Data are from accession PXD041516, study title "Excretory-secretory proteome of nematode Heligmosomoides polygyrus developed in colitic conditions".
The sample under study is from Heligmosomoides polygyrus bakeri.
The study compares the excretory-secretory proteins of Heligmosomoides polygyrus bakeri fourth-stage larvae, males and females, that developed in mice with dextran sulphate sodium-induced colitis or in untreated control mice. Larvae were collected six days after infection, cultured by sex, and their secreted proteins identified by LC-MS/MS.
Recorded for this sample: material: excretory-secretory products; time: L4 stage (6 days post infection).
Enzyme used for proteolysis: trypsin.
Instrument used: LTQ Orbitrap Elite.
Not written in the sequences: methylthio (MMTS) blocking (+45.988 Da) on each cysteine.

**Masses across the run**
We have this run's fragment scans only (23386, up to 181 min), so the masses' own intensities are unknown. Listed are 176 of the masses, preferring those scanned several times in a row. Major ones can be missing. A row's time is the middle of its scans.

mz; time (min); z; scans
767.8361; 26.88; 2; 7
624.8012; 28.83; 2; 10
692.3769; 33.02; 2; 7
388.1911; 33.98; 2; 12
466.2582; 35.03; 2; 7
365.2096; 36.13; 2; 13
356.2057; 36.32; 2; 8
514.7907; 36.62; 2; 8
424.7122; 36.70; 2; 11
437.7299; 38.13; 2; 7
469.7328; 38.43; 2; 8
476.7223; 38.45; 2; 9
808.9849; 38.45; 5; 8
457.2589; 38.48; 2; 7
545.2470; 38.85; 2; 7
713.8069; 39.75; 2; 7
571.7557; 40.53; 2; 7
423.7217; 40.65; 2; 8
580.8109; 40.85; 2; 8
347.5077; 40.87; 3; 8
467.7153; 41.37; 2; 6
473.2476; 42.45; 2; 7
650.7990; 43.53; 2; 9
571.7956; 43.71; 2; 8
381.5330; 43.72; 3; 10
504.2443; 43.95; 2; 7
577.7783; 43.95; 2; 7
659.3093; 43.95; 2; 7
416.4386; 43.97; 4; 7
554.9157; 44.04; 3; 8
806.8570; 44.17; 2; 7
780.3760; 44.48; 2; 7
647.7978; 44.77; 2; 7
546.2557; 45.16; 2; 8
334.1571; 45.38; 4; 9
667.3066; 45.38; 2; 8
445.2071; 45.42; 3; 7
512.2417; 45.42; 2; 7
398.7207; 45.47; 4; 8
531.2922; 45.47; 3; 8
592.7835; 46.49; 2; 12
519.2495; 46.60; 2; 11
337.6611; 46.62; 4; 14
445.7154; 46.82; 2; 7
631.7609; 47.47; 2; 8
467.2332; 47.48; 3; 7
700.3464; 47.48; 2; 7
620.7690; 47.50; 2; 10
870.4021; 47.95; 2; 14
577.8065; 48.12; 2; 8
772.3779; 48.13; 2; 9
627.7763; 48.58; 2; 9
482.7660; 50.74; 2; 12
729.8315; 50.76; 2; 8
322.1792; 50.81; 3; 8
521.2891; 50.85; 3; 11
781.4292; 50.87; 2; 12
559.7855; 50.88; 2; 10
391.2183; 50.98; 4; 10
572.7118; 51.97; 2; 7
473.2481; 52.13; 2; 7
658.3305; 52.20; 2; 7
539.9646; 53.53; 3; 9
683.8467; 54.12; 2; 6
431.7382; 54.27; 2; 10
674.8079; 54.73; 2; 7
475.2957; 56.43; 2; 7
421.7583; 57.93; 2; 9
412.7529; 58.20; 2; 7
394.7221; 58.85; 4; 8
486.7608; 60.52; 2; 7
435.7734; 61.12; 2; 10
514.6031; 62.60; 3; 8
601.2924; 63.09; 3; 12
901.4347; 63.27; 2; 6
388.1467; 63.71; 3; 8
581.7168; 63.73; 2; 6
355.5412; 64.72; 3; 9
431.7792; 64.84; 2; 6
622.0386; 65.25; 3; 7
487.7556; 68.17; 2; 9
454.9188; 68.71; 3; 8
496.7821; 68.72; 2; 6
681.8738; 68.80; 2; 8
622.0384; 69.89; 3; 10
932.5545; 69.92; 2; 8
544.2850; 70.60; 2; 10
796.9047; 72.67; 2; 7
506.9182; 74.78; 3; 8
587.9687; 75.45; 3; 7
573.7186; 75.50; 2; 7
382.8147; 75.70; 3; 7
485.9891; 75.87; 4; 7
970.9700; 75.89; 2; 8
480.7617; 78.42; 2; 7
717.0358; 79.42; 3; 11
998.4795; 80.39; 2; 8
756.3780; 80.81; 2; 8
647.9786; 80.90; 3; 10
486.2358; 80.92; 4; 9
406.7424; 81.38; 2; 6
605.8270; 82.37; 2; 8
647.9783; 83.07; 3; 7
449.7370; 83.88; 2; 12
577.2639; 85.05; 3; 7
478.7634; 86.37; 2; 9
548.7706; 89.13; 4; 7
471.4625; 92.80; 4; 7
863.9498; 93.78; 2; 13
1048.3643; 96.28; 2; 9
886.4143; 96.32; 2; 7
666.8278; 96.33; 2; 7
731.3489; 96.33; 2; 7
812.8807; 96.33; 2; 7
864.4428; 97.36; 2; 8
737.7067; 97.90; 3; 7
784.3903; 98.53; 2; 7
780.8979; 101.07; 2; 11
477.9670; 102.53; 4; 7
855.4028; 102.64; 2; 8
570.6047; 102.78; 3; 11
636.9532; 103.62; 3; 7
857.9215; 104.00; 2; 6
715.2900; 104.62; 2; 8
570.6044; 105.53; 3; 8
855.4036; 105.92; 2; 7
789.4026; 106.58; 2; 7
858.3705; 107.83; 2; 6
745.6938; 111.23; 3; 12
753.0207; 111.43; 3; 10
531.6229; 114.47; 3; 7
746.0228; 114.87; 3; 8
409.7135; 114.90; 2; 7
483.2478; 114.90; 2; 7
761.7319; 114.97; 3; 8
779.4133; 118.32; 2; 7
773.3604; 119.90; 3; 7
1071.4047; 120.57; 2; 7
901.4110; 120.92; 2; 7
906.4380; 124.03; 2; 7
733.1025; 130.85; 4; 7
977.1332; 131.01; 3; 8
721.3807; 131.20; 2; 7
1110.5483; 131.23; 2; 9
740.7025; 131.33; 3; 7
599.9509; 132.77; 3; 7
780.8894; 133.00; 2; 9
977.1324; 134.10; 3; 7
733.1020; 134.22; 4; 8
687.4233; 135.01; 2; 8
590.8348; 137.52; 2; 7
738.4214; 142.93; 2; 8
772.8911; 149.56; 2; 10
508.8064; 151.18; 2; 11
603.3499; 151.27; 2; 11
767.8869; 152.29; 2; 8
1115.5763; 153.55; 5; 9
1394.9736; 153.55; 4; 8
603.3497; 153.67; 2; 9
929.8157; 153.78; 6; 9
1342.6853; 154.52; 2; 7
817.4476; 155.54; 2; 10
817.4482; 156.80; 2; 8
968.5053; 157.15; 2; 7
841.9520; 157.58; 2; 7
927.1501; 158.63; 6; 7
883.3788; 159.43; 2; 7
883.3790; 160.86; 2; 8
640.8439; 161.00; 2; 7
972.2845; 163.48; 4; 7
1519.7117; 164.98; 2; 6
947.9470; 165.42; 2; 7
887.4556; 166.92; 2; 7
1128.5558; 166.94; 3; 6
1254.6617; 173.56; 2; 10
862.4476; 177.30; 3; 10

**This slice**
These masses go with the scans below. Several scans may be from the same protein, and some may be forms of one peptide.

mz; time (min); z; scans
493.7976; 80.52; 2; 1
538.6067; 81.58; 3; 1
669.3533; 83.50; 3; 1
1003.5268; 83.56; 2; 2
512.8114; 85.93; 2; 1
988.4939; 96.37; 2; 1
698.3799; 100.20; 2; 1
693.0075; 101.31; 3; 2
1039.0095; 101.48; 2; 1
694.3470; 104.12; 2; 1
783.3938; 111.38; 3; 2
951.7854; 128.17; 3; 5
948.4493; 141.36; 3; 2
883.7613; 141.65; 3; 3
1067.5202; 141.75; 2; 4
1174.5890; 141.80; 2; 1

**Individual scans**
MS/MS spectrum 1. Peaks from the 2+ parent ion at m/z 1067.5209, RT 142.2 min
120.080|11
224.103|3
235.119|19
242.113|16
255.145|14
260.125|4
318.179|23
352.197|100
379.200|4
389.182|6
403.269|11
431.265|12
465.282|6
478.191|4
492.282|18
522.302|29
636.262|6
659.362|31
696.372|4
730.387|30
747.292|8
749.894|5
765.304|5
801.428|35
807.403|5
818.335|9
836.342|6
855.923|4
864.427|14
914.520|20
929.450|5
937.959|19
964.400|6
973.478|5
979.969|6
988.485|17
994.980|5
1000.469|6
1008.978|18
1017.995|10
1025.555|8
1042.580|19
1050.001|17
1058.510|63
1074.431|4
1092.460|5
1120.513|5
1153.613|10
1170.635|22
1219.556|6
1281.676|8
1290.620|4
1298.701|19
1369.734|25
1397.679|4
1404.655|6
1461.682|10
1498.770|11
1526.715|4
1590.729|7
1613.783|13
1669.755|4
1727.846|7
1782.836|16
Call: GTTFNDEAQQQLAAHGLPHV
Match probability: 0.99
Source protein: GLOBIN domain-containing protein (HPBE_LOCUS3712, A0A183FC19)
Labelled peaks: y2 +HV 255.145, y3 +P 352.197, y4 +L 465.282, y5 +G 522.302, y6 +H 659.362, y8 +AA 801.428, y9 +L 914.520, y10 +Q 1042.580, y11 +Q 1170.635, y12 +Q 1298.701, y13 +A 1369.734, y14 +E 1498.770, y14 2+ 749.894, y15 2+ +D 807.403, y16 +N 1727.846, y16 2+ 864.427, y17 2+ +F 937.959, y18 2+ +T 988.485, b3 +GTT 260.125, b6 +FND 636.262, b7 +E 765.304, b8 +A 836.342, b9 +Q 964.400, b10 +Q 1092.460, b16 1669.755, b17 +L 1782.836, b19 2+ +PH 1008.978, y10-NH3 1025.555, y11-NH3 1153.613, y12-NH3 1281.676, y17-NH3 2+ 929.450, y18-NH3 2+ 979.969, b3-H2O 242.113, b4-H2O 389.182, b7-H2O 747.292, b8-H2O 818.335, b19-NH3 2+ 1000.469, precursor-H2O 2+ 1058.510, internal PH 235.119, internal TFND 478.191, immonium F 120.080

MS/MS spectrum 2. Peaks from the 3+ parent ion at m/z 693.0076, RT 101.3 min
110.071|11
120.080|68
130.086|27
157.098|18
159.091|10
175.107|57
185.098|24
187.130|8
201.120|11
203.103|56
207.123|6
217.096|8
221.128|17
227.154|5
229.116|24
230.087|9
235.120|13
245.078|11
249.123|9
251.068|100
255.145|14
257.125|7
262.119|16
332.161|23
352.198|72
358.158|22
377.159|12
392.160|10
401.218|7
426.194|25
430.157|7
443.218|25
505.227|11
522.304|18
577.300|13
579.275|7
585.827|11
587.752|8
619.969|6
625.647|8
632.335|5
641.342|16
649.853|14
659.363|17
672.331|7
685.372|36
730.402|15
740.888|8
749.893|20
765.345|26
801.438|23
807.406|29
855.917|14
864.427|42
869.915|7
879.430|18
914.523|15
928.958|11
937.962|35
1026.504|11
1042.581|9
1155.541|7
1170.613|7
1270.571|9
Compared with scan 1, the neutral mass is about 57.03 Da lighter. Shared peaks include that scan's y6, y8, y9, y10, y14 2+, y15 2+, y16 2+ and y17 2+. Moved by the same mass: that scan's b3 to 203.103 (b2 here).
Call: TTFNDEAQQQLAAHGLPHV
Match probability: 0.99
Source protein: GLOBIN domain-containing protein (HPBE_LOCUS3712, A0A183FC19)
Labelled peaks: y2 +HV 255.145, y3 +P 352.198, y5 +GL 522.304, y6 +H 659.363, y7 +A 730.402, y8 +A 801.438, y8 2+ 401.218, y9 +L 914.523, y10 +Q 1042.581, y11 2+ +Q 585.827, y12 2+ +Q 649.853, y13 2+ +A 685.372, y14 2+ +E 749.893, y15 2+ +D 807.406, y16 2+ +N 864.427, y17 2+ +F 937.962, y17 3+ 625.647, b2 +TT 203.103, y12-NH3 2+ 641.342, y14-H2O 2+ 740.888, y16-NH3 2+ 855.917, y17-H2O 2+ 928.958, b3-H2O 332.161, a2 175.107, internal PH-CO 207.123, internal TF-CO 221.128, internal PH 235.120, internal DE 245.078, internal TF 249.123, internal QQ 257.125, internal FN 262.119, internal NDEA 430.157, immonium H 110.071, immonium F 120.080

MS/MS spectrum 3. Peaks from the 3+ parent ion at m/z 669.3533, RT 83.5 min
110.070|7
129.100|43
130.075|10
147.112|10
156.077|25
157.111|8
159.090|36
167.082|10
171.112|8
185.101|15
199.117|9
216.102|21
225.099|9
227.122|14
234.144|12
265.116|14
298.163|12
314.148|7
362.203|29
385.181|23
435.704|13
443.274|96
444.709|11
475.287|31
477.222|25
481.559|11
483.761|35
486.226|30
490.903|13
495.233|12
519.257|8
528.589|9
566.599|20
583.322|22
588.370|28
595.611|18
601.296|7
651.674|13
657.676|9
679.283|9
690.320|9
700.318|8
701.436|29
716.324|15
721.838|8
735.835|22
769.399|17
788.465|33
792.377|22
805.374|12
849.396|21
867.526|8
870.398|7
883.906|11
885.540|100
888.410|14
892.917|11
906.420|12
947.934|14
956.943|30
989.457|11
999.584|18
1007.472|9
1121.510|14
Call: EYKPTDATTNPSLILGASK
Match probability: 0.99
Source protein: Transaldolase (HPBE_LOCUS9806, A0A183FQ32)
Labelled peaks: y1 +K 147.112, y2 +S 234.144, y4 +GA 362.203, y5 +L 475.287, y6 +I 588.370, y9 +PSL 885.540, y9 2+ 443.274, y10 +N 999.584, b7 805.374, b8 +T 906.420, b9 +T 1007.472, b10 +N 1121.510, y9-H2O 867.526, b5-H2O 601.296, b6-H2O 716.324, b8-H2O 888.410, b8-H2O 2+ 444.709, b9-H2O 989.457, b9-H2O 2+ 495.233, a2 265.116

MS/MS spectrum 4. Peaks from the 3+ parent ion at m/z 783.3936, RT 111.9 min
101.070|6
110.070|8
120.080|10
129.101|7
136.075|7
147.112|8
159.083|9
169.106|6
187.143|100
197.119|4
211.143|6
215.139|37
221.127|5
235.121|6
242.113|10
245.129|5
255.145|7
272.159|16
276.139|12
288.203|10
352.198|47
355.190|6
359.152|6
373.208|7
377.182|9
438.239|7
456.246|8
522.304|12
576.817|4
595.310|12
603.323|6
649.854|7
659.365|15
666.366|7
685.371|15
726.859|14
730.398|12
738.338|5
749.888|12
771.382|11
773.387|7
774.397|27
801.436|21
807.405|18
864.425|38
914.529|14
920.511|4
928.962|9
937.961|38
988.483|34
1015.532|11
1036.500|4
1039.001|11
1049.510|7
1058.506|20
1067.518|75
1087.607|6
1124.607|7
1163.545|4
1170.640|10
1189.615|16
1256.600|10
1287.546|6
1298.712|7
Relative to scan 1, this peptide measures about 214.13 Da heavier. Recurring here: scan 1's y8, y9, y11, y14 2+, y15 2+, y16 2+, y17 2+ and y18 2+.
Call: TLGTTFNDEAQQQLAAHGLPHV
Match probability: 0.99
Source protein: GLOBIN domain-containing protein (HPBE_LOCUS3712, A0A183FC19)
Labelled peaks: y2 +HV 255.145, y3 +P 352.198, y5 +GL 522.304, y6 +H 659.365, y7 +A 730.398, y8 +A 801.436, y9 +L 914.529, y11 +QQ 1170.640, y12 2+ +Q 649.854, y13 2+ +A 685.371, y14 2+ +E 749.888, y15 2+ +D 807.405, y16 2+ +N 864.425, y17 2+ +F 937.961, y18 2+ +T 988.483, y19 2+ +T 1039.001, y20 2+ +G 1067.518, b2 +TL 215.139, b3 +G 272.159, b4 +T 373.208, y17-H2O 2+ 928.962, y20-H2O 2+ 1058.506, b5-H2O 456.246, a2 187.143, internal LP 211.143, internal PH 235.121, immonium Q 101.070, immonium H 110.070, immonium F 120.080

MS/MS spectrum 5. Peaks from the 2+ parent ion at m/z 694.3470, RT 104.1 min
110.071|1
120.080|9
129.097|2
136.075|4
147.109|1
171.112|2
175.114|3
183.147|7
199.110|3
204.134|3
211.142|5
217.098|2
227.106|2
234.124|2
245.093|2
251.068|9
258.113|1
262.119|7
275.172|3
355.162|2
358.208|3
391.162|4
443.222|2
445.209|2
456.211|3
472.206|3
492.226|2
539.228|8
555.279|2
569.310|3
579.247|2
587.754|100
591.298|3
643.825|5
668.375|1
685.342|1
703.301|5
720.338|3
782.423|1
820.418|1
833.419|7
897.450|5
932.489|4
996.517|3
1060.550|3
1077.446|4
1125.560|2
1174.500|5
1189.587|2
Call: TPEQVLEVAMDR
Match probability: 0.99
Source protein: Transaldolase (HPBE_LOCUS9806, A0A183FQ32)
Labelled peaks: y4 492.226, y5 +V 591.298, y6 +E 720.338, y7 +L 833.419, y8 +V 932.489, y9 +Q 1060.550, y10 +E 1189.587, y11 2+ +P 643.825, b2 +TP 199.110, b4 +EQ 456.211, b5 +V 555.279, a2 171.112, precursor-H2O 2+ 685.342

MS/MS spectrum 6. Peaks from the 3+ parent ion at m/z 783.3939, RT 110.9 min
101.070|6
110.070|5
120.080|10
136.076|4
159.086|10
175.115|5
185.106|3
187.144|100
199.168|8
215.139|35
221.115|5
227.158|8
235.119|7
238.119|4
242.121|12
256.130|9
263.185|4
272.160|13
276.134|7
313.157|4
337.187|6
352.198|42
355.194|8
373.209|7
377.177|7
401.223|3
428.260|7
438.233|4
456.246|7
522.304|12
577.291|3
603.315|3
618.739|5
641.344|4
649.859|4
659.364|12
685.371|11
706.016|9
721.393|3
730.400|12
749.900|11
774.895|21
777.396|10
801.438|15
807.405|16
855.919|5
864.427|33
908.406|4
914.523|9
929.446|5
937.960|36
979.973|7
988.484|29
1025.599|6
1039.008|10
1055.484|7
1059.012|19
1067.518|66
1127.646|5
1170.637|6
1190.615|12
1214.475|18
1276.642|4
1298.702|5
The same precursor as scan 4. The peaks in common include that scan's y11, y13 2+, y15 2+, y16 2+, y17 2+, y18 2+, y19 2+ and y20 2+.
Call: TLGTTFNDEAQQQLAAHGLPHV
Match probability: 0.99
Source protein: GLOBIN domain-containing protein (HPBE_LOCUS3712, A0A183FC19)
Labelled peaks: y3 +PHV 352.198, y5 +GL 522.304, y6 +H 659.364, y7 +A 730.400, y8 +A 801.438, y8 2+ 401.223, y9 +L 914.523, y11 +QQ 1170.637, y12 +Q 1298.702, y13 2+ +A 685.371, y15 2+ +DE 807.405, y16 2+ +N 864.427, y17 2+ +F 937.960, y18 2+ +T 988.484, y19 2+ +T 1039.008, y20 2+ +G 1067.518, b2 +TL 215.139, b3 +G 272.160, b4 +T 373.209, y12-NH3 2+ 641.344, y16-NH3 2+ 855.919, y17-NH3 2+ 929.446, y18-NH3 2+ 979.973, y20-NH3 2+ 1059.012, b4-H2O 355.194, b5-H2O 456.246, b6-H2O 603.315, a2 187.144, precursor-H2O 3+ 777.396, internal PH 235.119, immonium Q 101.070, immonium H 110.070, immonium F 120.080

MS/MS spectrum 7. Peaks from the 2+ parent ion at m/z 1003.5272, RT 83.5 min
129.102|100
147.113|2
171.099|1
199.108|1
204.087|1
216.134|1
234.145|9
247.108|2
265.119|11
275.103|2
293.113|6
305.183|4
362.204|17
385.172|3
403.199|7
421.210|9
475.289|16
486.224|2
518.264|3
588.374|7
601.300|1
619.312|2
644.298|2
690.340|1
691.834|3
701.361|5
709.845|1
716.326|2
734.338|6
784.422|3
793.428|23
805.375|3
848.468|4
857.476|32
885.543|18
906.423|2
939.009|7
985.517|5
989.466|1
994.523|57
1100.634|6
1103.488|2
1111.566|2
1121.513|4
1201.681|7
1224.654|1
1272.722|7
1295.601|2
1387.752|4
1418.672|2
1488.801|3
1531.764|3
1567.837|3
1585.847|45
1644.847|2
The same neutral mass as scan 3, in a different charge state and at about the same time. Recurring here: that scan's b8, b10, y1, y2, y4, y5, y6 and y9.
Call: EYKPTDATTNPSLILGASK
Match probability: 0.99
Source protein: Transaldolase (HPBE_LOCUS9806, A0A183FQ32)
Labelled peaks: y1 +K 147.113, y2 +S 234.145, y3 +A 305.183, y4 +G 362.204, y5 +L 475.289, y6 +I 588.374, y9 +PSL 885.543, y11 +TN 1100.634, y12 +T 1201.681, y13 +A 1272.722, y14 +D 1387.752, y15 +T 1488.801, y16 +P 1585.847, y16 2+ 793.428, y17 2+ +K 857.476, y18 2+ +Y 939.009, b2 +EY 293.113, b3 +K 421.210, b4 +P 518.264, b5 +T 619.312, b6 +D 734.338, b7 +A 805.375, b8 +T 906.423, b10 +TN 1121.513, b13 +PSL 1418.672, b13 2+ 709.845, b14 +I 1531.764, b15 +L 1644.847, y1-H2O 129.102, y2-H2O 216.134, y16-H2O 1567.837, y16-H2O 2+ 784.422, y17-H2O 2+ 848.468, b2-H2O 275.103, b3-H2O 403.199, b5-H2O 601.300, b6-H2O 716.326, b9-H2O 989.466, b12-H2O 2+ 644.298, a2 265.119, precursor-H2O 2+ 994.523, internal PT 199.108, internal PTDA 385.172, internal PTDAT 486.224

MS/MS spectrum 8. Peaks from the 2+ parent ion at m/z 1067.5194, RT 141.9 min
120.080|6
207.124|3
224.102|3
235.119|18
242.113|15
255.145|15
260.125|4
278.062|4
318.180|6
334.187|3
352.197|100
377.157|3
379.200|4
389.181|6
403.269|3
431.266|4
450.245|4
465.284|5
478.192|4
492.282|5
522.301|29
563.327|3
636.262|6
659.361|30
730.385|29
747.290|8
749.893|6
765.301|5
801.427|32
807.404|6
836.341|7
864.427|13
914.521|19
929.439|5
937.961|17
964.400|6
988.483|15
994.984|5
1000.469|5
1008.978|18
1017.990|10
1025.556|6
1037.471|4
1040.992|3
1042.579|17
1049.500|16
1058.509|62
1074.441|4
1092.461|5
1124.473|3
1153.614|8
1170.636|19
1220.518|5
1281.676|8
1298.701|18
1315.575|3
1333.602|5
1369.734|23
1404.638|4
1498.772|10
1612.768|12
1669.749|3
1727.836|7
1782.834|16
Same precursor as scan 1 and at about the same time. The peaks in common include that scan's y13, y14, y14 2+, y15 2+, y16, y16 2+, y17 2+ and y18 2+.
Call: GTTFNDEAQQQLAAHGLPHV
Match probability: 0.99
Source protein: GLOBIN domain-containing protein (HPBE_LOCUS3712, A0A183FC19)
Labelled peaks: y2 +HV 255.145, y3 +P 352.197, y4 +L 465.284, y5 +G 522.301, y6 +H 659.361, y9 +LAA 914.521, y10 +Q 1042.579, y11 +Q 1170.636, y12 +Q 1298.701, y13 +A 1369.734, y14 +E 1498.772, y14 2+ 749.893, y15 2+ +D 807.404, y16 +N 1727.836, y16 2+ 864.427, y17 2+ +F 937.961, y18 2+ +T 988.483, b3 +GTT 260.125, b6 +FND 636.262, b7 +E 765.301, b8 +A 836.341, b9 +Q 964.400, b10 +Q 1092.461, b11 +Q 1220.518, b12 +L 1333.602, b13 +A 1404.638, b16 +AHG 1669.749, b17 +L 1782.834, b19 2+ +PH 1008.978, y3-H2O 334.187, y10-NH3 1025.556, y11-NH3 1153.614, y12-NH3 1281.676, y17-NH3 2+ 929.439, b3-H2O 242.113, b4-H2O 389.181, b7-H2O 747.290, b10-H2O 1074.441, b19-NH3 2+ 1000.469, precursor-H2O 2+ 1058.509, internal PH-CO 207.124, internal PH 235.119, internal TFND 478.192, immonium F 120.080

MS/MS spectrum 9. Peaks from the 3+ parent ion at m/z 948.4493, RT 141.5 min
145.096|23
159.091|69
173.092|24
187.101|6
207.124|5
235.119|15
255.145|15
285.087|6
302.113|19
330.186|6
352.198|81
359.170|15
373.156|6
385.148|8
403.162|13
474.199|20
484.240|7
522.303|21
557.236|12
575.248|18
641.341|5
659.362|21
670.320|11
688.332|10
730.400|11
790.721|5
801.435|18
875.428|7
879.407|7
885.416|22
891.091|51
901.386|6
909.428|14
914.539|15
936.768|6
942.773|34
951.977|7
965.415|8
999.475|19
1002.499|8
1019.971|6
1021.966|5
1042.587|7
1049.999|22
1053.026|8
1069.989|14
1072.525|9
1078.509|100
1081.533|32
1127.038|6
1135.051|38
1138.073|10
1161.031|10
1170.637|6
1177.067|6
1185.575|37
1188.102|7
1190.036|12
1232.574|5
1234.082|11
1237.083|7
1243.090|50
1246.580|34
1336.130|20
Compared with scan 6, this peptide measures about 495.17 Da heavier. Recurring here: that scan's y3, y5, y6, y7, y8 and y11.
Call: TAWDTLGTTFNDEAQQQLAAHGLPHV + a sodium ion in place of a proton (+21.982 Da) (site open)
Match probability: 0.90
Source protein: GLOBIN domain-containing protein (HPBE_LOCUS3712, A0A183FC19)
Labelled peaks: y2 +HV 255.145, y3 +P 352.198, y5 +GL 522.303, y6 +H 659.362, y6 2+ 330.186, y7 +A 730.400, y8 +A 801.435, y10 +QL 1042.587, y11 +Q 1170.637, y18 2+ 999.475, y19 2+ +T 1049.999, y20 2+ +G 1078.509, y21 2+ +L 1135.051, y22 2+ +T 1185.575, y23 2+ +D 1243.090, y24 2+ +W 1336.130, y24 3+ 891.091, b2 +TA 173.092, b3 +W 359.170, b4 +D 474.199, b5 +T 575.248, b6 +L 688.332, b22 2+ 1190.036, b23 2+ +L 1246.580, y12-NH3 2+ 641.341, y20-NH3 2+ 1069.989, y22-NH3 2+ 1177.067, y23-H2O 2+ 1234.082, b5-H2O 557.236, b6-H2O 670.320, a2 145.096, precursor-NH3 3+ 942.773, internal PH-CO 207.124, internal PH 235.119, internal WD 302.113, internal WDT-H2O 385.148, internal WDT 403.162, immonium W 159.091

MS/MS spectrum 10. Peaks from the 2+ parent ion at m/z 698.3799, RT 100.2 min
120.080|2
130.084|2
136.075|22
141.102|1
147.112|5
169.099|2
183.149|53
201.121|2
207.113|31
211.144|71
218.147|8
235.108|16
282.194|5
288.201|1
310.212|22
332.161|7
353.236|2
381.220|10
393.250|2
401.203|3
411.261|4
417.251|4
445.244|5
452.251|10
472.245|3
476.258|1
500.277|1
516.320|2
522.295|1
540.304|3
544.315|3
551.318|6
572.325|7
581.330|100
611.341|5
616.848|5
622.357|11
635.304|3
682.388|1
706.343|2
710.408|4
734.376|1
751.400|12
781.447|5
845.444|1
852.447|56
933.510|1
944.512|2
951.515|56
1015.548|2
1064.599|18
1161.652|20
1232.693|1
Call: YAPLVTEAVAYAK
Match probability: 0.99
Source protein: Transaldolase (HPBE_LOCUS9806, A0A183FQ32)
Labelled peaks: y1 +K 147.112, y2 +A 218.147, y4 +AY 452.251, y5 +V 551.318, y6 +A 622.357, y7 +E 751.400, y8 +T 852.447, y9 +V 951.515, y9 2+ 476.258, y10 +L 1064.599, y11 +P 1161.652, y11 2+ 581.330, y12 +A 1232.693, y12 2+ 616.848, b2 +YA 235.108, b3 +P 332.161, b4 +L 445.244, b5 +V 544.315, b8 +TEA 845.444, b9 +V 944.512, b10 +A 1015.548, y2-NH3 201.121, y7-NH3 734.376, y9-H2O 933.510, y11-H2O 2+ 572.325, a2 207.113, a4 417.251, a5 516.320, internal AP-CO 141.102, internal AP 169.099, internal PL-CO 183.149, internal PL 211.144, internal PLV 310.212, internal VTEA 401.203, internal PLVT 411.261, internal PLVTE 540.304, internal PLVTEA 611.341, immonium Y 136.075

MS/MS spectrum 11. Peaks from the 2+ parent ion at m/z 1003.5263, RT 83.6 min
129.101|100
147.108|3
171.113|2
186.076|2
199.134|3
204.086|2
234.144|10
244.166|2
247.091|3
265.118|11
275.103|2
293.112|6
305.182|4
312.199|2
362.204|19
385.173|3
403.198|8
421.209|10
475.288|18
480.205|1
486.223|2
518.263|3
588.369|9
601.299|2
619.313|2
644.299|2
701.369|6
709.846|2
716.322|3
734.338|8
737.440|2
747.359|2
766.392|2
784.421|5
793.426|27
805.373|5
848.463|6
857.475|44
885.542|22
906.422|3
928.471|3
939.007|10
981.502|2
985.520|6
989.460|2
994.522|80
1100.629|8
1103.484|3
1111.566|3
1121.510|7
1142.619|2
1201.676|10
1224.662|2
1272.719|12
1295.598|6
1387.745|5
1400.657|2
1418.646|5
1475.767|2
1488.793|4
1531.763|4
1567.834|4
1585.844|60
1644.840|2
Same neutral mass as scan 3, in a different charge state and at about the same time. Shared peaks include that scan's b7, b8, b10, y2, y4, y5, y6 and y9.
Call: EYKPTDATTNPSLILGASK
Match probability: 0.99
Source protein: Transaldolase (HPBE_LOCUS9806, A0A183FQ32)
Labelled peaks: y2 +SK 234.144, y3 +A 305.182, y4 +G 362.204, y5 +L 475.288, y6 +I 588.369, y9 +PSL 885.542, y11 +TN 1100.629, y12 +T 1201.676, y13 +A 1272.719, y14 +D 1387.745, y15 +T 1488.793, y16 +P 1585.844, y16 2+ 793.426, y17 2+ +K 857.475, y18 2+ +Y 939.007, b2 +EY 293.112, b3 +K 421.209, b4 +P 518.263, b5 +T 619.313, b6 +D 734.338, b7 +A 805.373, b8 +T 906.422, b10 +TN 1121.510, b13 2+ +PSL 709.846, b14 +I 1531.763, b14 2+ 766.392, b15 +L 1644.840, y1-H2O 129.101, y16-H2O 1567.834, y16-H2O 2+ 784.421, y17-H2O 2+ 848.463, b2-H2O 275.103, b3-H2O 403.198, b5-H2O 601.299, b6-H2O 716.322, b9-H2O 989.460, b12-H2O 2+ 644.299, b13-H2O 1400.657, a2 265.118, precursor-H2O 2+ 994.522, internal LG 171.113, internal PTDA 385.173, internal PTDAT 486.223

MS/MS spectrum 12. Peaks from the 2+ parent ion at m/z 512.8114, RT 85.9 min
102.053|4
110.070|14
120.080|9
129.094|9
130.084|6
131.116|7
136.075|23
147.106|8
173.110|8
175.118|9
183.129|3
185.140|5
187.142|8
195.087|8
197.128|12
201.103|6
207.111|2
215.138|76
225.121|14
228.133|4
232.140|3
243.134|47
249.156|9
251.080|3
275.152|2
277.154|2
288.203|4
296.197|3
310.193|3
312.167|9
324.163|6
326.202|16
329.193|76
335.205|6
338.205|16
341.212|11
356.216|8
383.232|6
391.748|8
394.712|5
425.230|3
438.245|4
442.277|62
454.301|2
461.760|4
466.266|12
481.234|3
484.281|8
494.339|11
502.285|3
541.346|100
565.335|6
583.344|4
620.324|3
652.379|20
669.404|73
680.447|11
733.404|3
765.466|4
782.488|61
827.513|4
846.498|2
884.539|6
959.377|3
Call: EILQVIPGR
Match probability: 0.99
Source protein: Transaldolase (HPBE_LOCUS9806, A0A183FQ32)
Labelled peaks: y1 +R 175.118, y2 +G 232.140, y3 +P 329.193, y4 +I 442.277, y5 +V 541.346, y6 +Q 669.404, y6 2+ 335.205, y7 +L 782.488, y7 2+ 391.748, b2 +EI 243.134, b3 +L 356.216, b4 +Q 484.281, b5 +V 583.344, y3-NH3 312.167, y6-NH3 652.379, y7-NH3 765.466, y7-NH3 2+ 383.232, b2-H2O 225.121, b3-H2O 338.205, b4-H2O 466.266, b5-H2O 565.335, a1 102.053, a2 215.138, internal QV 228.133, internal ILQV 454.301

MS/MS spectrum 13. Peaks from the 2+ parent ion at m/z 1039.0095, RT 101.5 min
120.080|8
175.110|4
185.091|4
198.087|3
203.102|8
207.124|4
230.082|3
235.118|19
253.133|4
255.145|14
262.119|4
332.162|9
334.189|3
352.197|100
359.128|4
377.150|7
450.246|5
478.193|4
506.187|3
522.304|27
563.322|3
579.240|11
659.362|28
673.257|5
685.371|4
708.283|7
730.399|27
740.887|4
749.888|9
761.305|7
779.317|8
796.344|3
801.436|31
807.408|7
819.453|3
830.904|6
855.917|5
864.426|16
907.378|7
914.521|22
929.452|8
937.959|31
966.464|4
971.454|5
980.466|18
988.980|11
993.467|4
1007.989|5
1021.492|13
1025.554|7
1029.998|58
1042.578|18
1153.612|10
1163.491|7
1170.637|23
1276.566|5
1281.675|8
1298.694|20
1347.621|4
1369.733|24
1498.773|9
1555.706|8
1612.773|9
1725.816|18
The same neutral mass as scan 2, in a different charge state and at about the same time. The peaks in common include scan 2's y8, y9, y10, y13 2+, y14 2+, y15 2+, y16 2+ and y17 2+.
Call: TTFNDEAQQQLAAHGLPHV
Match probability: 0.99
Source protein: GLOBIN domain-containing protein (HPBE_LOCUS3712, A0A183FC19)
Labelled peaks: y2 +HV 255.145, y3 +P 352.197, y5 +GL 522.304, y6 +H 659.362, y7 +A 730.399, y8 +A 801.436, y9 +L 914.521, y10 +Q 1042.578, y11 +Q 1170.637, y12 +Q 1298.694, y13 +A 1369.733, y13 2+ 685.371, y14 +E 1498.773, y14 2+ 749.888, y15 2+ +D 807.408, y16 2+ +N 864.426, y17 2+ +F 937.959, b2 +TT 203.102, b5 +FND 579.240, b6 +E 708.283, b7 +A 779.317, b8 +Q 907.378, b10 +QQ 1163.491, b12 +LA 1347.621, b14 +AH 1555.706, b16 +GL 1725.816, b18 2+ +PH 980.466, y3-H2O 334.189, y10-NH3 1025.554, y11-NH3 1153.612, y12-NH3 1281.675, y14-H2O 2+ 740.887, y16-NH3 2+ 855.917, y17-NH3 2+ 929.452, b2-H2O 185.091, b3-H2O 332.162, b7-H2O 761.305, b18-H2O 2+ 971.454, a2 175.110, precursor-H2O 2+ 1029.998, internal PH-CO 207.124, internal PH 235.118, internal FN 262.119, internal TFND 478.193, internal FNDE 506.187, immonium F 120.080

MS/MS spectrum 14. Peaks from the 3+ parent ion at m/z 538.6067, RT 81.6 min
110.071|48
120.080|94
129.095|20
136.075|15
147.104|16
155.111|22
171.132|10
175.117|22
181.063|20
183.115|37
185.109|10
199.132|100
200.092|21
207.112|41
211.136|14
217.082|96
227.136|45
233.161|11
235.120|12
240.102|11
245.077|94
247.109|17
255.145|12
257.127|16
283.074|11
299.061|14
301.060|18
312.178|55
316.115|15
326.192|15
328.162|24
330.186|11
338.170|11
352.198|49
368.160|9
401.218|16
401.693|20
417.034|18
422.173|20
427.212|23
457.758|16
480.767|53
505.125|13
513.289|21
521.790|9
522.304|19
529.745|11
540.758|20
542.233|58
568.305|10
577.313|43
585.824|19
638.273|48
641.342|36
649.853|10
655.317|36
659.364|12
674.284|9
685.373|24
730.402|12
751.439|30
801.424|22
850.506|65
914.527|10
Against scan 2, this peptide measures about 463.20 Da lighter. Shared peaks include that scan's y5, y6, y7, y8 2+, y9, y11 2+, y12 2+ and y13 2+.
Call: DEAQQQLAAHGLPHV
Match probability: 0.99
Source protein: GLOBIN domain-containing protein (HPBE_LOCUS3712, A0A183FC19)
Labelled peaks: y2 +HV 255.145, y3 +P 352.198, y5 +GL 522.304, y6 +H 659.364, y6 2+ 330.186, y7 +A 730.402, y8 2+ +A 401.218, y9 +L 914.527, y10 2+ +Q 521.790, y11 2+ +Q 585.824, y12 2+ +Q 649.853, y13 2+ +A 685.373, b2 +DE 245.077, b3 +A 316.115, y11-NH3 2+ 577.313, y12-NH3 2+ 641.342, a2 217.082, internal AQQ 328.162, immonium H 110.071

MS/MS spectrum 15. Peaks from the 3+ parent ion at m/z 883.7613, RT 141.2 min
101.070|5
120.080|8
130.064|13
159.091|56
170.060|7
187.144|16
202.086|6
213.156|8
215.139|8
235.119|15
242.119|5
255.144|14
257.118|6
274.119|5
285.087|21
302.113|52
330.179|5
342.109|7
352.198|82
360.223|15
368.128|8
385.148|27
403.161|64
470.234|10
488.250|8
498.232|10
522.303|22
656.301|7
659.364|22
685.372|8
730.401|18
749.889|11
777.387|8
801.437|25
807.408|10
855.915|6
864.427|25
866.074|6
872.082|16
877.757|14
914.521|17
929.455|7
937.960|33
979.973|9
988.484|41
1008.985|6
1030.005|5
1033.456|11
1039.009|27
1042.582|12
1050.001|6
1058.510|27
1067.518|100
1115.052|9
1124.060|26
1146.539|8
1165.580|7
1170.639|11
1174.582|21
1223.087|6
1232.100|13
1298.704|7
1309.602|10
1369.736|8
Relative to scan 6, this peptide measures about 301.10 Da heavier. Shared peaks include scan 6's y12, y13 2+, y15 2+, y16 2+, y17 2+, y18 2+, y19 2+ and y20 2+.
Call: WDTLGTTFNDEAQQQLAAHGLPHV
Match probability: 0.99
Source protein: GLOBIN domain-containing protein (HPBE_LOCUS3712, A0A183FC19)
Labelled peaks: y2 +HV 255.144, y3 +P 352.198, y5 +GL 522.303, y6 +H 659.364, y7 +A 730.401, y8 +A 801.437, y9 +L 914.521, y10 +Q 1042.582, y11 +Q 1170.639, y12 +Q 1298.704, y13 +A 1369.736, y13 2+ 685.372, y14 2+ +E 749.889, y15 2+ +D 807.408, y16 2+ +N 864.427, y17 2+ +F 937.960, y18 2+ +T 988.484, y19 2+ +T 1039.009, y20 2+ +G 1067.518, y21 2+ +L 1124.060, y22 2+ +T 1174.582, y23 2+ +D 1232.100, b2 +WD 302.113, b3 +T 403.161, y16-NH3 2+ 855.915, y17-NH3 2+ 929.455, y18-NH3 2+ 979.973, y19-H2O 2+ 1030.005, y20-H2O 2+ 1058.510, y21-H2O 2+ 1115.052, y22-H2O 2+ 1165.580, y23-H2O 2+ 1223.087, b3-H2O 385.148, b4-H2O 498.232, b6-H2O 656.301, a2 274.119, precursor-H2O 3+ 877.757, internal TL-CO 187.144, internal TL 215.139, internal PH 235.119, immonium Q 101.070, immonium F 120.080, immonium W 159.091

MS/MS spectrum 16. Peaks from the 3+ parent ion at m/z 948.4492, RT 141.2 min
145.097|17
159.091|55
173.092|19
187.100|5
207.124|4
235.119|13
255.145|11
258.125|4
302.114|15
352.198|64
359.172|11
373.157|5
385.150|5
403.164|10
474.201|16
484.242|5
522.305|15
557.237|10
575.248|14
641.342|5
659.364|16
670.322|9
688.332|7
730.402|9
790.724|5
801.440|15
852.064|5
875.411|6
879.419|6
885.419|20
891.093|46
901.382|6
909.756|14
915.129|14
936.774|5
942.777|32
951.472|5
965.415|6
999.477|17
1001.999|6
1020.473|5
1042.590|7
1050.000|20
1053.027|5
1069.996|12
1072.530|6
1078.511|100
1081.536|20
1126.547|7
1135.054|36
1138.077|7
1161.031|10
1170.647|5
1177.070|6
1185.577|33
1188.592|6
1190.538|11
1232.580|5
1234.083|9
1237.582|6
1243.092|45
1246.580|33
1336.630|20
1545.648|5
The same precursor as scan 9 and at about the same time. The peaks in common include scan 9's y11, y18 2+, y19 2+, y20 2+, y21 2+, y22 2+, y23 2+ and y24 3+.
Call: TAWDTLGTTFNDEAQQQLAAHGLPHV + a sodium ion in place of a proton (+21.982 Da) (site open)
Match probability: 0.90
Source protein: GLOBIN domain-containing protein (HPBE_LOCUS3712, A0A183FC19)
Labelled peaks: y2 +HV 255.145, y3 +P 352.198, y5 +GL 522.305, y6 +H 659.364, y7 +A 730.402, y8 +A 801.440, y10 +QL 1042.590, y11 +Q 1170.647, y16 2+ 875.411, y18 2+ +TF 999.477, y19 2+ +T 1050.000, y20 2+ +G 1078.511, y21 2+ +L 1135.054, y22 2+ +T 1185.577, y23 2+ +D 1243.092, y24 3+ +W 891.093, b2 +TA 173.092, b3 +W 359.172, b4 +D 474.201, b5 +T 575.248, b6 +L 688.332, b14 1545.648, b23 2+ 1246.580, y12-NH3 2+ 641.342, y20-NH3 2+ 1069.996, y21-NH3 2+ 1126.547, y22-NH3 2+ 1177.070, y23-H2O 2+ 1234.083, b5-H2O 557.237, b6-H2O 670.322, b23-H2O 2+ 1237.582, a2 145.097, precursor-NH3 3+ 942.777, internal PH-CO 207.124, internal PH 235.119, internal AW 258.125, internal WD 302.114, internal WDT-H2O 385.150, internal WDT 403.164, immonium W 159.091

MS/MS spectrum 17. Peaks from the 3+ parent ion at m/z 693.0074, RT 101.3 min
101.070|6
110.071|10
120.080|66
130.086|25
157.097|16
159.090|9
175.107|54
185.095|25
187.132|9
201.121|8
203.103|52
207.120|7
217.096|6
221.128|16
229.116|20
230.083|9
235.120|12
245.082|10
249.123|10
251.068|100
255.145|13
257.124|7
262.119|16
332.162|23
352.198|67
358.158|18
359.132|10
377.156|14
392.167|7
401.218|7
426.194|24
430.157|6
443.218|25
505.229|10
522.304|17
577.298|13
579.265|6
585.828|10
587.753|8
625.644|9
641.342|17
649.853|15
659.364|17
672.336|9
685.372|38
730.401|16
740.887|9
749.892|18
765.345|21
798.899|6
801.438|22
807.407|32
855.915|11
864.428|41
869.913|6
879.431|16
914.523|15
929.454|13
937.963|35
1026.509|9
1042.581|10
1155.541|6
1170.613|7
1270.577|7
Same precursor as scan 2 and at about the same time. Shared peaks include that scan's y11 2+, y12 2+, y13 2+, y14 2+, y15 2+, y16 2+, y17 2+ and y17 3+.
Call: TTFNDEAQQQLAAHGLPHV
Match probability: 0.99
Source protein: GLOBIN domain-containing protein (HPBE_LOCUS3712, A0A183FC19)
Labelled peaks: y2 +HV 255.145, y3 +P 352.198, y5 +GL 522.304, y6 +H 659.364, y7 +A 730.401, y8 +A 801.438, y9 +L 914.523, y10 +Q 1042.581, y11 2+ +Q 585.828, y12 2+ +Q 649.853, y13 2+ +A 685.372, y14 2+ +E 749.892, y15 2+ +D 807.407, y16 2+ +N 864.428, y17 2+ +F 937.963, y17 3+ 625.644, b2 +TT 203.103, y12-NH3 2+ 641.342, y14-H2O 2+ 740.887, y15-NH3 2+ 798.899, y16-NH3 2+ 855.915, y17-NH3 2+ 929.454, b2-H2O 185.095, b3-H2O 332.162, a2 175.107, internal TF-CO 221.128, internal PH 235.120, internal TF 249.123, internal QQ 257.124, internal FN 262.119, internal NDEA 430.157, immonium Q 101.070, immonium H 110.071, immonium F 120.080

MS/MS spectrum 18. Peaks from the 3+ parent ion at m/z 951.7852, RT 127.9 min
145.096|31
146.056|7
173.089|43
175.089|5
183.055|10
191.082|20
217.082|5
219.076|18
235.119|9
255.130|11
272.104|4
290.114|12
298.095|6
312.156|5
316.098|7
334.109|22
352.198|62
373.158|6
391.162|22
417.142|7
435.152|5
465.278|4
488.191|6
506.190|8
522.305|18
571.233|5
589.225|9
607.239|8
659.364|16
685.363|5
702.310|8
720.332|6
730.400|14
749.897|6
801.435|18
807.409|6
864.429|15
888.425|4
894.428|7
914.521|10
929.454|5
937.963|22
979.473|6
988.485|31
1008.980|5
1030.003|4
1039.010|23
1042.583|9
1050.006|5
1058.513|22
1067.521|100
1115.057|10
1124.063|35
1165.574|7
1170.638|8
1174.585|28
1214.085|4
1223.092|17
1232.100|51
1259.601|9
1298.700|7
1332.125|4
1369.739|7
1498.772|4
Against scan 9, this peptide measures about 10.01 Da heavier. Shared peaks include that scan's y3, y5, y6, y7, y8, y10 and y11. Shifted by that mass, divided by the ion's charge: that scan's y24 3+ to 894.428.
Call: TAW[+31.9898]DTLGTTFNDEAQQQLAAHGLPHV
Match probability: 0.90
Source protein: GLOBIN domain-containing protein (HPBE_LOCUS3712, A0A183FC19)
Labelled peaks: y3 +PHV 352.198, y4 +L 465.278, y5 +G 522.305, y6 +H 659.364, y7 +A 730.400, y8 +A 801.435, y9 +L 914.521, y10 +Q 1042.583, y11 +Q 1170.638, y12 +Q 1298.700, y13 +A 1369.739, y14 +E 1498.772, y14 2+ 749.897, y15 2+ +D 807.409, y16 2+ +N 864.429, y17 2+ +F 937.963, y18 2+ +T 988.485, y19 2+ +T 1039.010, y20 2+ +G 1067.521, y21 2+ +L 1124.063, y22 2+ +T 1174.585, y23 2+ +D 1232.100, y24 3+ +W[+31.9898] 894.428, b3 +TAW[+31.9898] 391.162, b4 +D 506.190, b5 +T 607.239, y17-NH3 2+ 929.454, y18-H2O 2+ 979.473, y19-H2O 2+ 1030.003, y20-H2O 2+ 1058.513, y21-H2O 2+ 1115.057, y22-H2O 2+ 1165.574, y23-H2O 2+ 1223.092, y24-H2O 2+ 1332.125, b5-H2O 589.225, b6-H2O 702.310, a2 145.096, internal DT 217.082, internal PH 235.119, internal AW[+31.9898] 290.114, internal W[+31.9898]DT-H2O 417.142, internal W[+31.9898]DT 435.152

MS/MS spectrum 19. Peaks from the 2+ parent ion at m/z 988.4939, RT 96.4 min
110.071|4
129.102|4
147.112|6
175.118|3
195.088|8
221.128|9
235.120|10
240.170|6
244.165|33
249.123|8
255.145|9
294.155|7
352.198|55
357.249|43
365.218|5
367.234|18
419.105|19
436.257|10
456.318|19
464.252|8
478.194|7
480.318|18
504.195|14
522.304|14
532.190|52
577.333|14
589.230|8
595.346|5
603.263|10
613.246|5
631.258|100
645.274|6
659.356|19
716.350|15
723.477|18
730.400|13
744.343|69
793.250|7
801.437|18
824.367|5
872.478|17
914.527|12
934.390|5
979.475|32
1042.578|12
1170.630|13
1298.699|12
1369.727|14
Against scan 17, the neutral mass is about 101.03 Da lighter. Recurring here: scan 17's y2, y3, y5, y6, y7, y8, y9 and y10.
Call: TFNDEAQQQLAAHGLPHV
Match probability: 0.90
Source protein: GLOBIN domain-containing protein (HPBE_LOCUS3712, A0A183FC19)
Labelled peaks: y2 +HV 255.145, y3 +P 352.198, y5 +GL 522.304, y6 +H 659.356, y7 +A 730.400, y8 +A 801.437, y9 +L 914.527, y10 +Q 1042.578, y11 +Q 1170.630, y12 +Q 1298.699, y13 +A 1369.727, b2 +TF 249.123, b4 +ND 478.194, b8 934.390, b5-H2O 589.230, a2 221.128, precursor-H2O 2+ 979.475, immonium H 110.071

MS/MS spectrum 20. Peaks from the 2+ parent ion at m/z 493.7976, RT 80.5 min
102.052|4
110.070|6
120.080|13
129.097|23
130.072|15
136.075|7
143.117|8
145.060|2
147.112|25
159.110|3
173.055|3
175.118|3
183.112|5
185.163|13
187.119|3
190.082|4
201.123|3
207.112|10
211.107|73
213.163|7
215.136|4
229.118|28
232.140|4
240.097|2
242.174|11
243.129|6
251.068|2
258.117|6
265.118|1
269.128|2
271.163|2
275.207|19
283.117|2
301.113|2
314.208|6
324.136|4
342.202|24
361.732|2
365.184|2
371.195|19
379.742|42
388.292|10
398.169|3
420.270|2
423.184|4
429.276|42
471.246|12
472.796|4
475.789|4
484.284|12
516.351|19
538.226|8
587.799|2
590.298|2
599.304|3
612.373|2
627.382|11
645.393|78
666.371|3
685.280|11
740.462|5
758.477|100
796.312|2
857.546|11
Call: [+42.0106]-SVLEQLKK
Match probability: 0.99
Source protein: Transaldolase (HPBE_LOCUS9806, A0A183FQ32)
Labelled peaks: y1 +K 147.112, y2 +K 275.207, y3 +L 388.292, y4 +Q 516.351, y5 +E 645.393, y6 +L 758.477, y6 2+ 379.742, y7 +V 857.546, y7 2+ 429.276, b2 +[+42.0106]-SV 229.118, b3 +L 342.202, b4 +E 471.246, b5 +Q 599.304, y5-H2O 627.382, y6-H2O 740.462, y7-H2O 2+ 420.270, b2-H2O 211.107, a2 201.123, a3 314.208, internal LEQ 371.195

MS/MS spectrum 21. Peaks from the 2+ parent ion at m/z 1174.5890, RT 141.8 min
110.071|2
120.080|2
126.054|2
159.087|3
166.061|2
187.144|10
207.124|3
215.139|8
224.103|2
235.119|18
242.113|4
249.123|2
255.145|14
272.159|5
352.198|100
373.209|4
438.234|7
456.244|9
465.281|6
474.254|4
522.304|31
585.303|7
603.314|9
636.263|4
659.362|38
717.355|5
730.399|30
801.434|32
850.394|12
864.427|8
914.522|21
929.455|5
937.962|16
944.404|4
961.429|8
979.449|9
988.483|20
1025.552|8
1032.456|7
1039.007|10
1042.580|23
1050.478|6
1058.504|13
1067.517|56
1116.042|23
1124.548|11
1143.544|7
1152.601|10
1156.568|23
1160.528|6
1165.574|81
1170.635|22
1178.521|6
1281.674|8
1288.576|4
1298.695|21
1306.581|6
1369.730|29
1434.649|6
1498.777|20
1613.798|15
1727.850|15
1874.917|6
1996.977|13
The same neutral mass as scan 6, at another charge, but 31 min later. Recurring here: that scan's y9, y11, y12, y16 2+, y17 2+, y18 2+, y19 2+ and y20 2+.
Call: TLGTTFNDEAQQQLAAHGLPHV
Match probability: 0.99
Source protein: GLOBIN domain-containing protein (HPBE_LOCUS3712, A0A183FC19)
Labelled peaks: y2 +HV 255.145, y3 +P 352.198, y4 +L 465.281, y5 +G 522.304, y6 +H 659.362, y7 +A 730.399, y8 +A 801.434, y9 +L 914.522, y10 +Q 1042.580, y11 +Q 1170.635, y12 +Q 1298.695, y13 +A 1369.730, y14 +E 1498.777, y15 +D 1613.798, y16 +N 1727.850, y16 2+ 864.427, y17 +F 1874.917, y17 2+ 937.962, y18 2+ +T 988.483, y19 2+ +T 1039.007, y20 2+ +G 1067.517, b2 +TL 215.139, b3 +G 272.159, b4 +T 373.209, b5 +T 474.254, b8 +FND 850.394, b10 +EA 1050.478, b11 +Q 1178.521, b12 +Q 1306.581, b13 +Q 1434.649, b19 1996.977, b21 2+ +PH 1116.042, y10-NH3 1025.552, y12-NH3 1281.674, y17-NH3 2+ 929.455, y20-H2O 2+ 1058.504, b5-H2O 456.244, b6-H2O 603.314, b7-H2O 717.355, b9-H2O 961.429, b10-H2O 1032.456, b11-H2O 1160.528, b12-H2O 1288.576, a2 187.144, precursor-H2O 2+ 1165.574, internal PH-CO 207.124, internal PH 235.119, internal TF 249.123, immonium H 110.071, immonium F 120.080

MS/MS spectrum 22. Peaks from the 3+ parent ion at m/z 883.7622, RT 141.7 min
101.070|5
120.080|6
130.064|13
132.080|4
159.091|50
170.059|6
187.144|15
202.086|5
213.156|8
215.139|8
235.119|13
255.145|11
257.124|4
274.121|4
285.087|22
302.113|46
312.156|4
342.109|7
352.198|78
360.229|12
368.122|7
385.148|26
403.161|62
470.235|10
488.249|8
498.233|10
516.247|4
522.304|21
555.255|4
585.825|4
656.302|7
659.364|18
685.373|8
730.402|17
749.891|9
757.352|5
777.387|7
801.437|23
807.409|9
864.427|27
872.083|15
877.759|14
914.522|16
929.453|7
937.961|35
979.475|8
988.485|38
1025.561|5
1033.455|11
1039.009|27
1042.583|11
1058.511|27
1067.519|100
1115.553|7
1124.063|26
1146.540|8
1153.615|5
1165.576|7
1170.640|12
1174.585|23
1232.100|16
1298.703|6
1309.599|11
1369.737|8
Same precursor as scan 15 and at about the same time. The peaks in common include that scan's y16 2+, y17 2+, y18 2+, y19 2+, y20 2+, y21 2+, y22 2+ and y23 2+.
Call: WDTLGTTFNDEAQQQLAAHGLPHV
Match probability: 0.99
Source protein: GLOBIN domain-containing protein (HPBE_LOCUS3712, A0A183FC19)
Labelled peaks: y2 +HV 255.145, y3 +P 352.198, y5 +GL 522.304, y6 +H 659.364, y7 +A 730.402, y8 +A 801.437, y9 +L 914.522, y10 +Q 1042.583, y11 +Q 1170.640, y11 2+ 585.825, y12 +Q 1298.703, y13 +A 1369.737, y13 2+ 685.373, y14 2+ +E 749.891, y15 2+ +D 807.409, y16 2+ +N 864.427, y17 2+ +F 937.961, y18 2+ +T 988.485, y19 2+ +T 1039.009, y20 2+ +G 1067.519, y21 2+ +L 1124.063, y22 2+ +T 1174.585, y23 2+ +D 1232.100, b2 +WD 302.113, b3 +T 403.161, b4 +L 516.247, y10-NH3 1025.561, y11-NH3 1153.615, y17-NH3 2+ 929.453, y18-H2O 2+ 979.475, y20-H2O 2+ 1058.511, y21-NH3 2+ 1115.553, y22-H2O 2+ 1165.576, b3-H2O 385.148, b4-H2O 498.233, b5-H2O 555.255, b6-H2O 656.302, b7-H2O 757.352, a2 274.121, a4 488.249, precursor-H2O 3+ 877.759, internal TL-CO 187.144, internal TL 215.139, internal PH 235.119, internal QQ 257.124, immonium Q 101.070, immonium F 120.080, immonium W 159.091

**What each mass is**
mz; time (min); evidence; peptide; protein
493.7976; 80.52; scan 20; [+42.0106]-SVLEQLKK; Transaldolase (A0A183FQ32)
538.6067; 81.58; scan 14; DEAQQQLAAHGLPHV; GLOBIN domain-containing protein (A0A183FC19)
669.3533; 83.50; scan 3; EYKPTDATTNPSLILGASK; Transaldolase (A0A183FQ32)
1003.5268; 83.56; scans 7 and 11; EYKPTDATTNPSLILGASK; Transaldolase (A0A183FQ32)
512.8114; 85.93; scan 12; EILQVIPGR; Transaldolase (A0A183FQ32)
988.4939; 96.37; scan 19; TFNDEAQQQLAAHGLPHV; GLOBIN domain-containing protein (A0A183FC19)
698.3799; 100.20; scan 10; YAPLVTEAVAYAK; Transaldolase (A0A183FQ32)
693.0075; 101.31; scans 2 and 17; TTFNDEAQQQLAAHGLPHV; GLOBIN domain-containing protein (A0A183FC19)
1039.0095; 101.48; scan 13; TTFNDEAQQQLAAHGLPHV; GLOBIN domain-containing protein (A0A183FC19)
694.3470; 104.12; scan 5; TPEQVLEVAMDR; Transaldolase (A0A183FQ32)
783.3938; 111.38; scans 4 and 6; TLGTTFNDEAQQQLAAHGLPHV; GLOBIN domain-containing protein (A0A183FC19)
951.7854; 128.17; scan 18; TAW[+31.9898]DTLGTTFNDEAQQQLAAHGLPHV; GLOBIN domain-containing protein (A0A183FC19)
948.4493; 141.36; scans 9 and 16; TAWDTLGTTFNDEAQQQLAAHGLPHV with a sodium ion in place of a proton (+21.982 Da); the site is not settled; GLOBIN domain-containing protein (A0A183FC19)
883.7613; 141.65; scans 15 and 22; WDTLGTTFNDEAQQQLAAHGLPHV; GLOBIN domain-containing protein (A0A183FC19)
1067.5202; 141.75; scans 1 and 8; GTTFNDEAQQQLAAHGLPHV; GLOBIN domain-containing protein (A0A183FC19)
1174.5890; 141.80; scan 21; TLGTTFNDEAQQQLAAHGLPHV; GLOBIN domain-containing protein (A0A183FC19)

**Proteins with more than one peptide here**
- Scans 1, 2, 4, 6, 8, 9, 13, 14, 15, 16, 17, 18, 19, 21 and 22: 7 peptides of GLOBIN domain-containing protein (HPBE_LOCUS3712, A0A183FC19). These scans cover residues 133-158 of its 158 residues.
- Scans 3, 5, 7, 10, 11, 12 and 20: 5 peptides of Transaldolase (HPBE_LOCUS9806, A0A183FQ32). These scans cover residues 2-9, 25-43, 47-59, 66-77 and 85-93 of its 319 residues.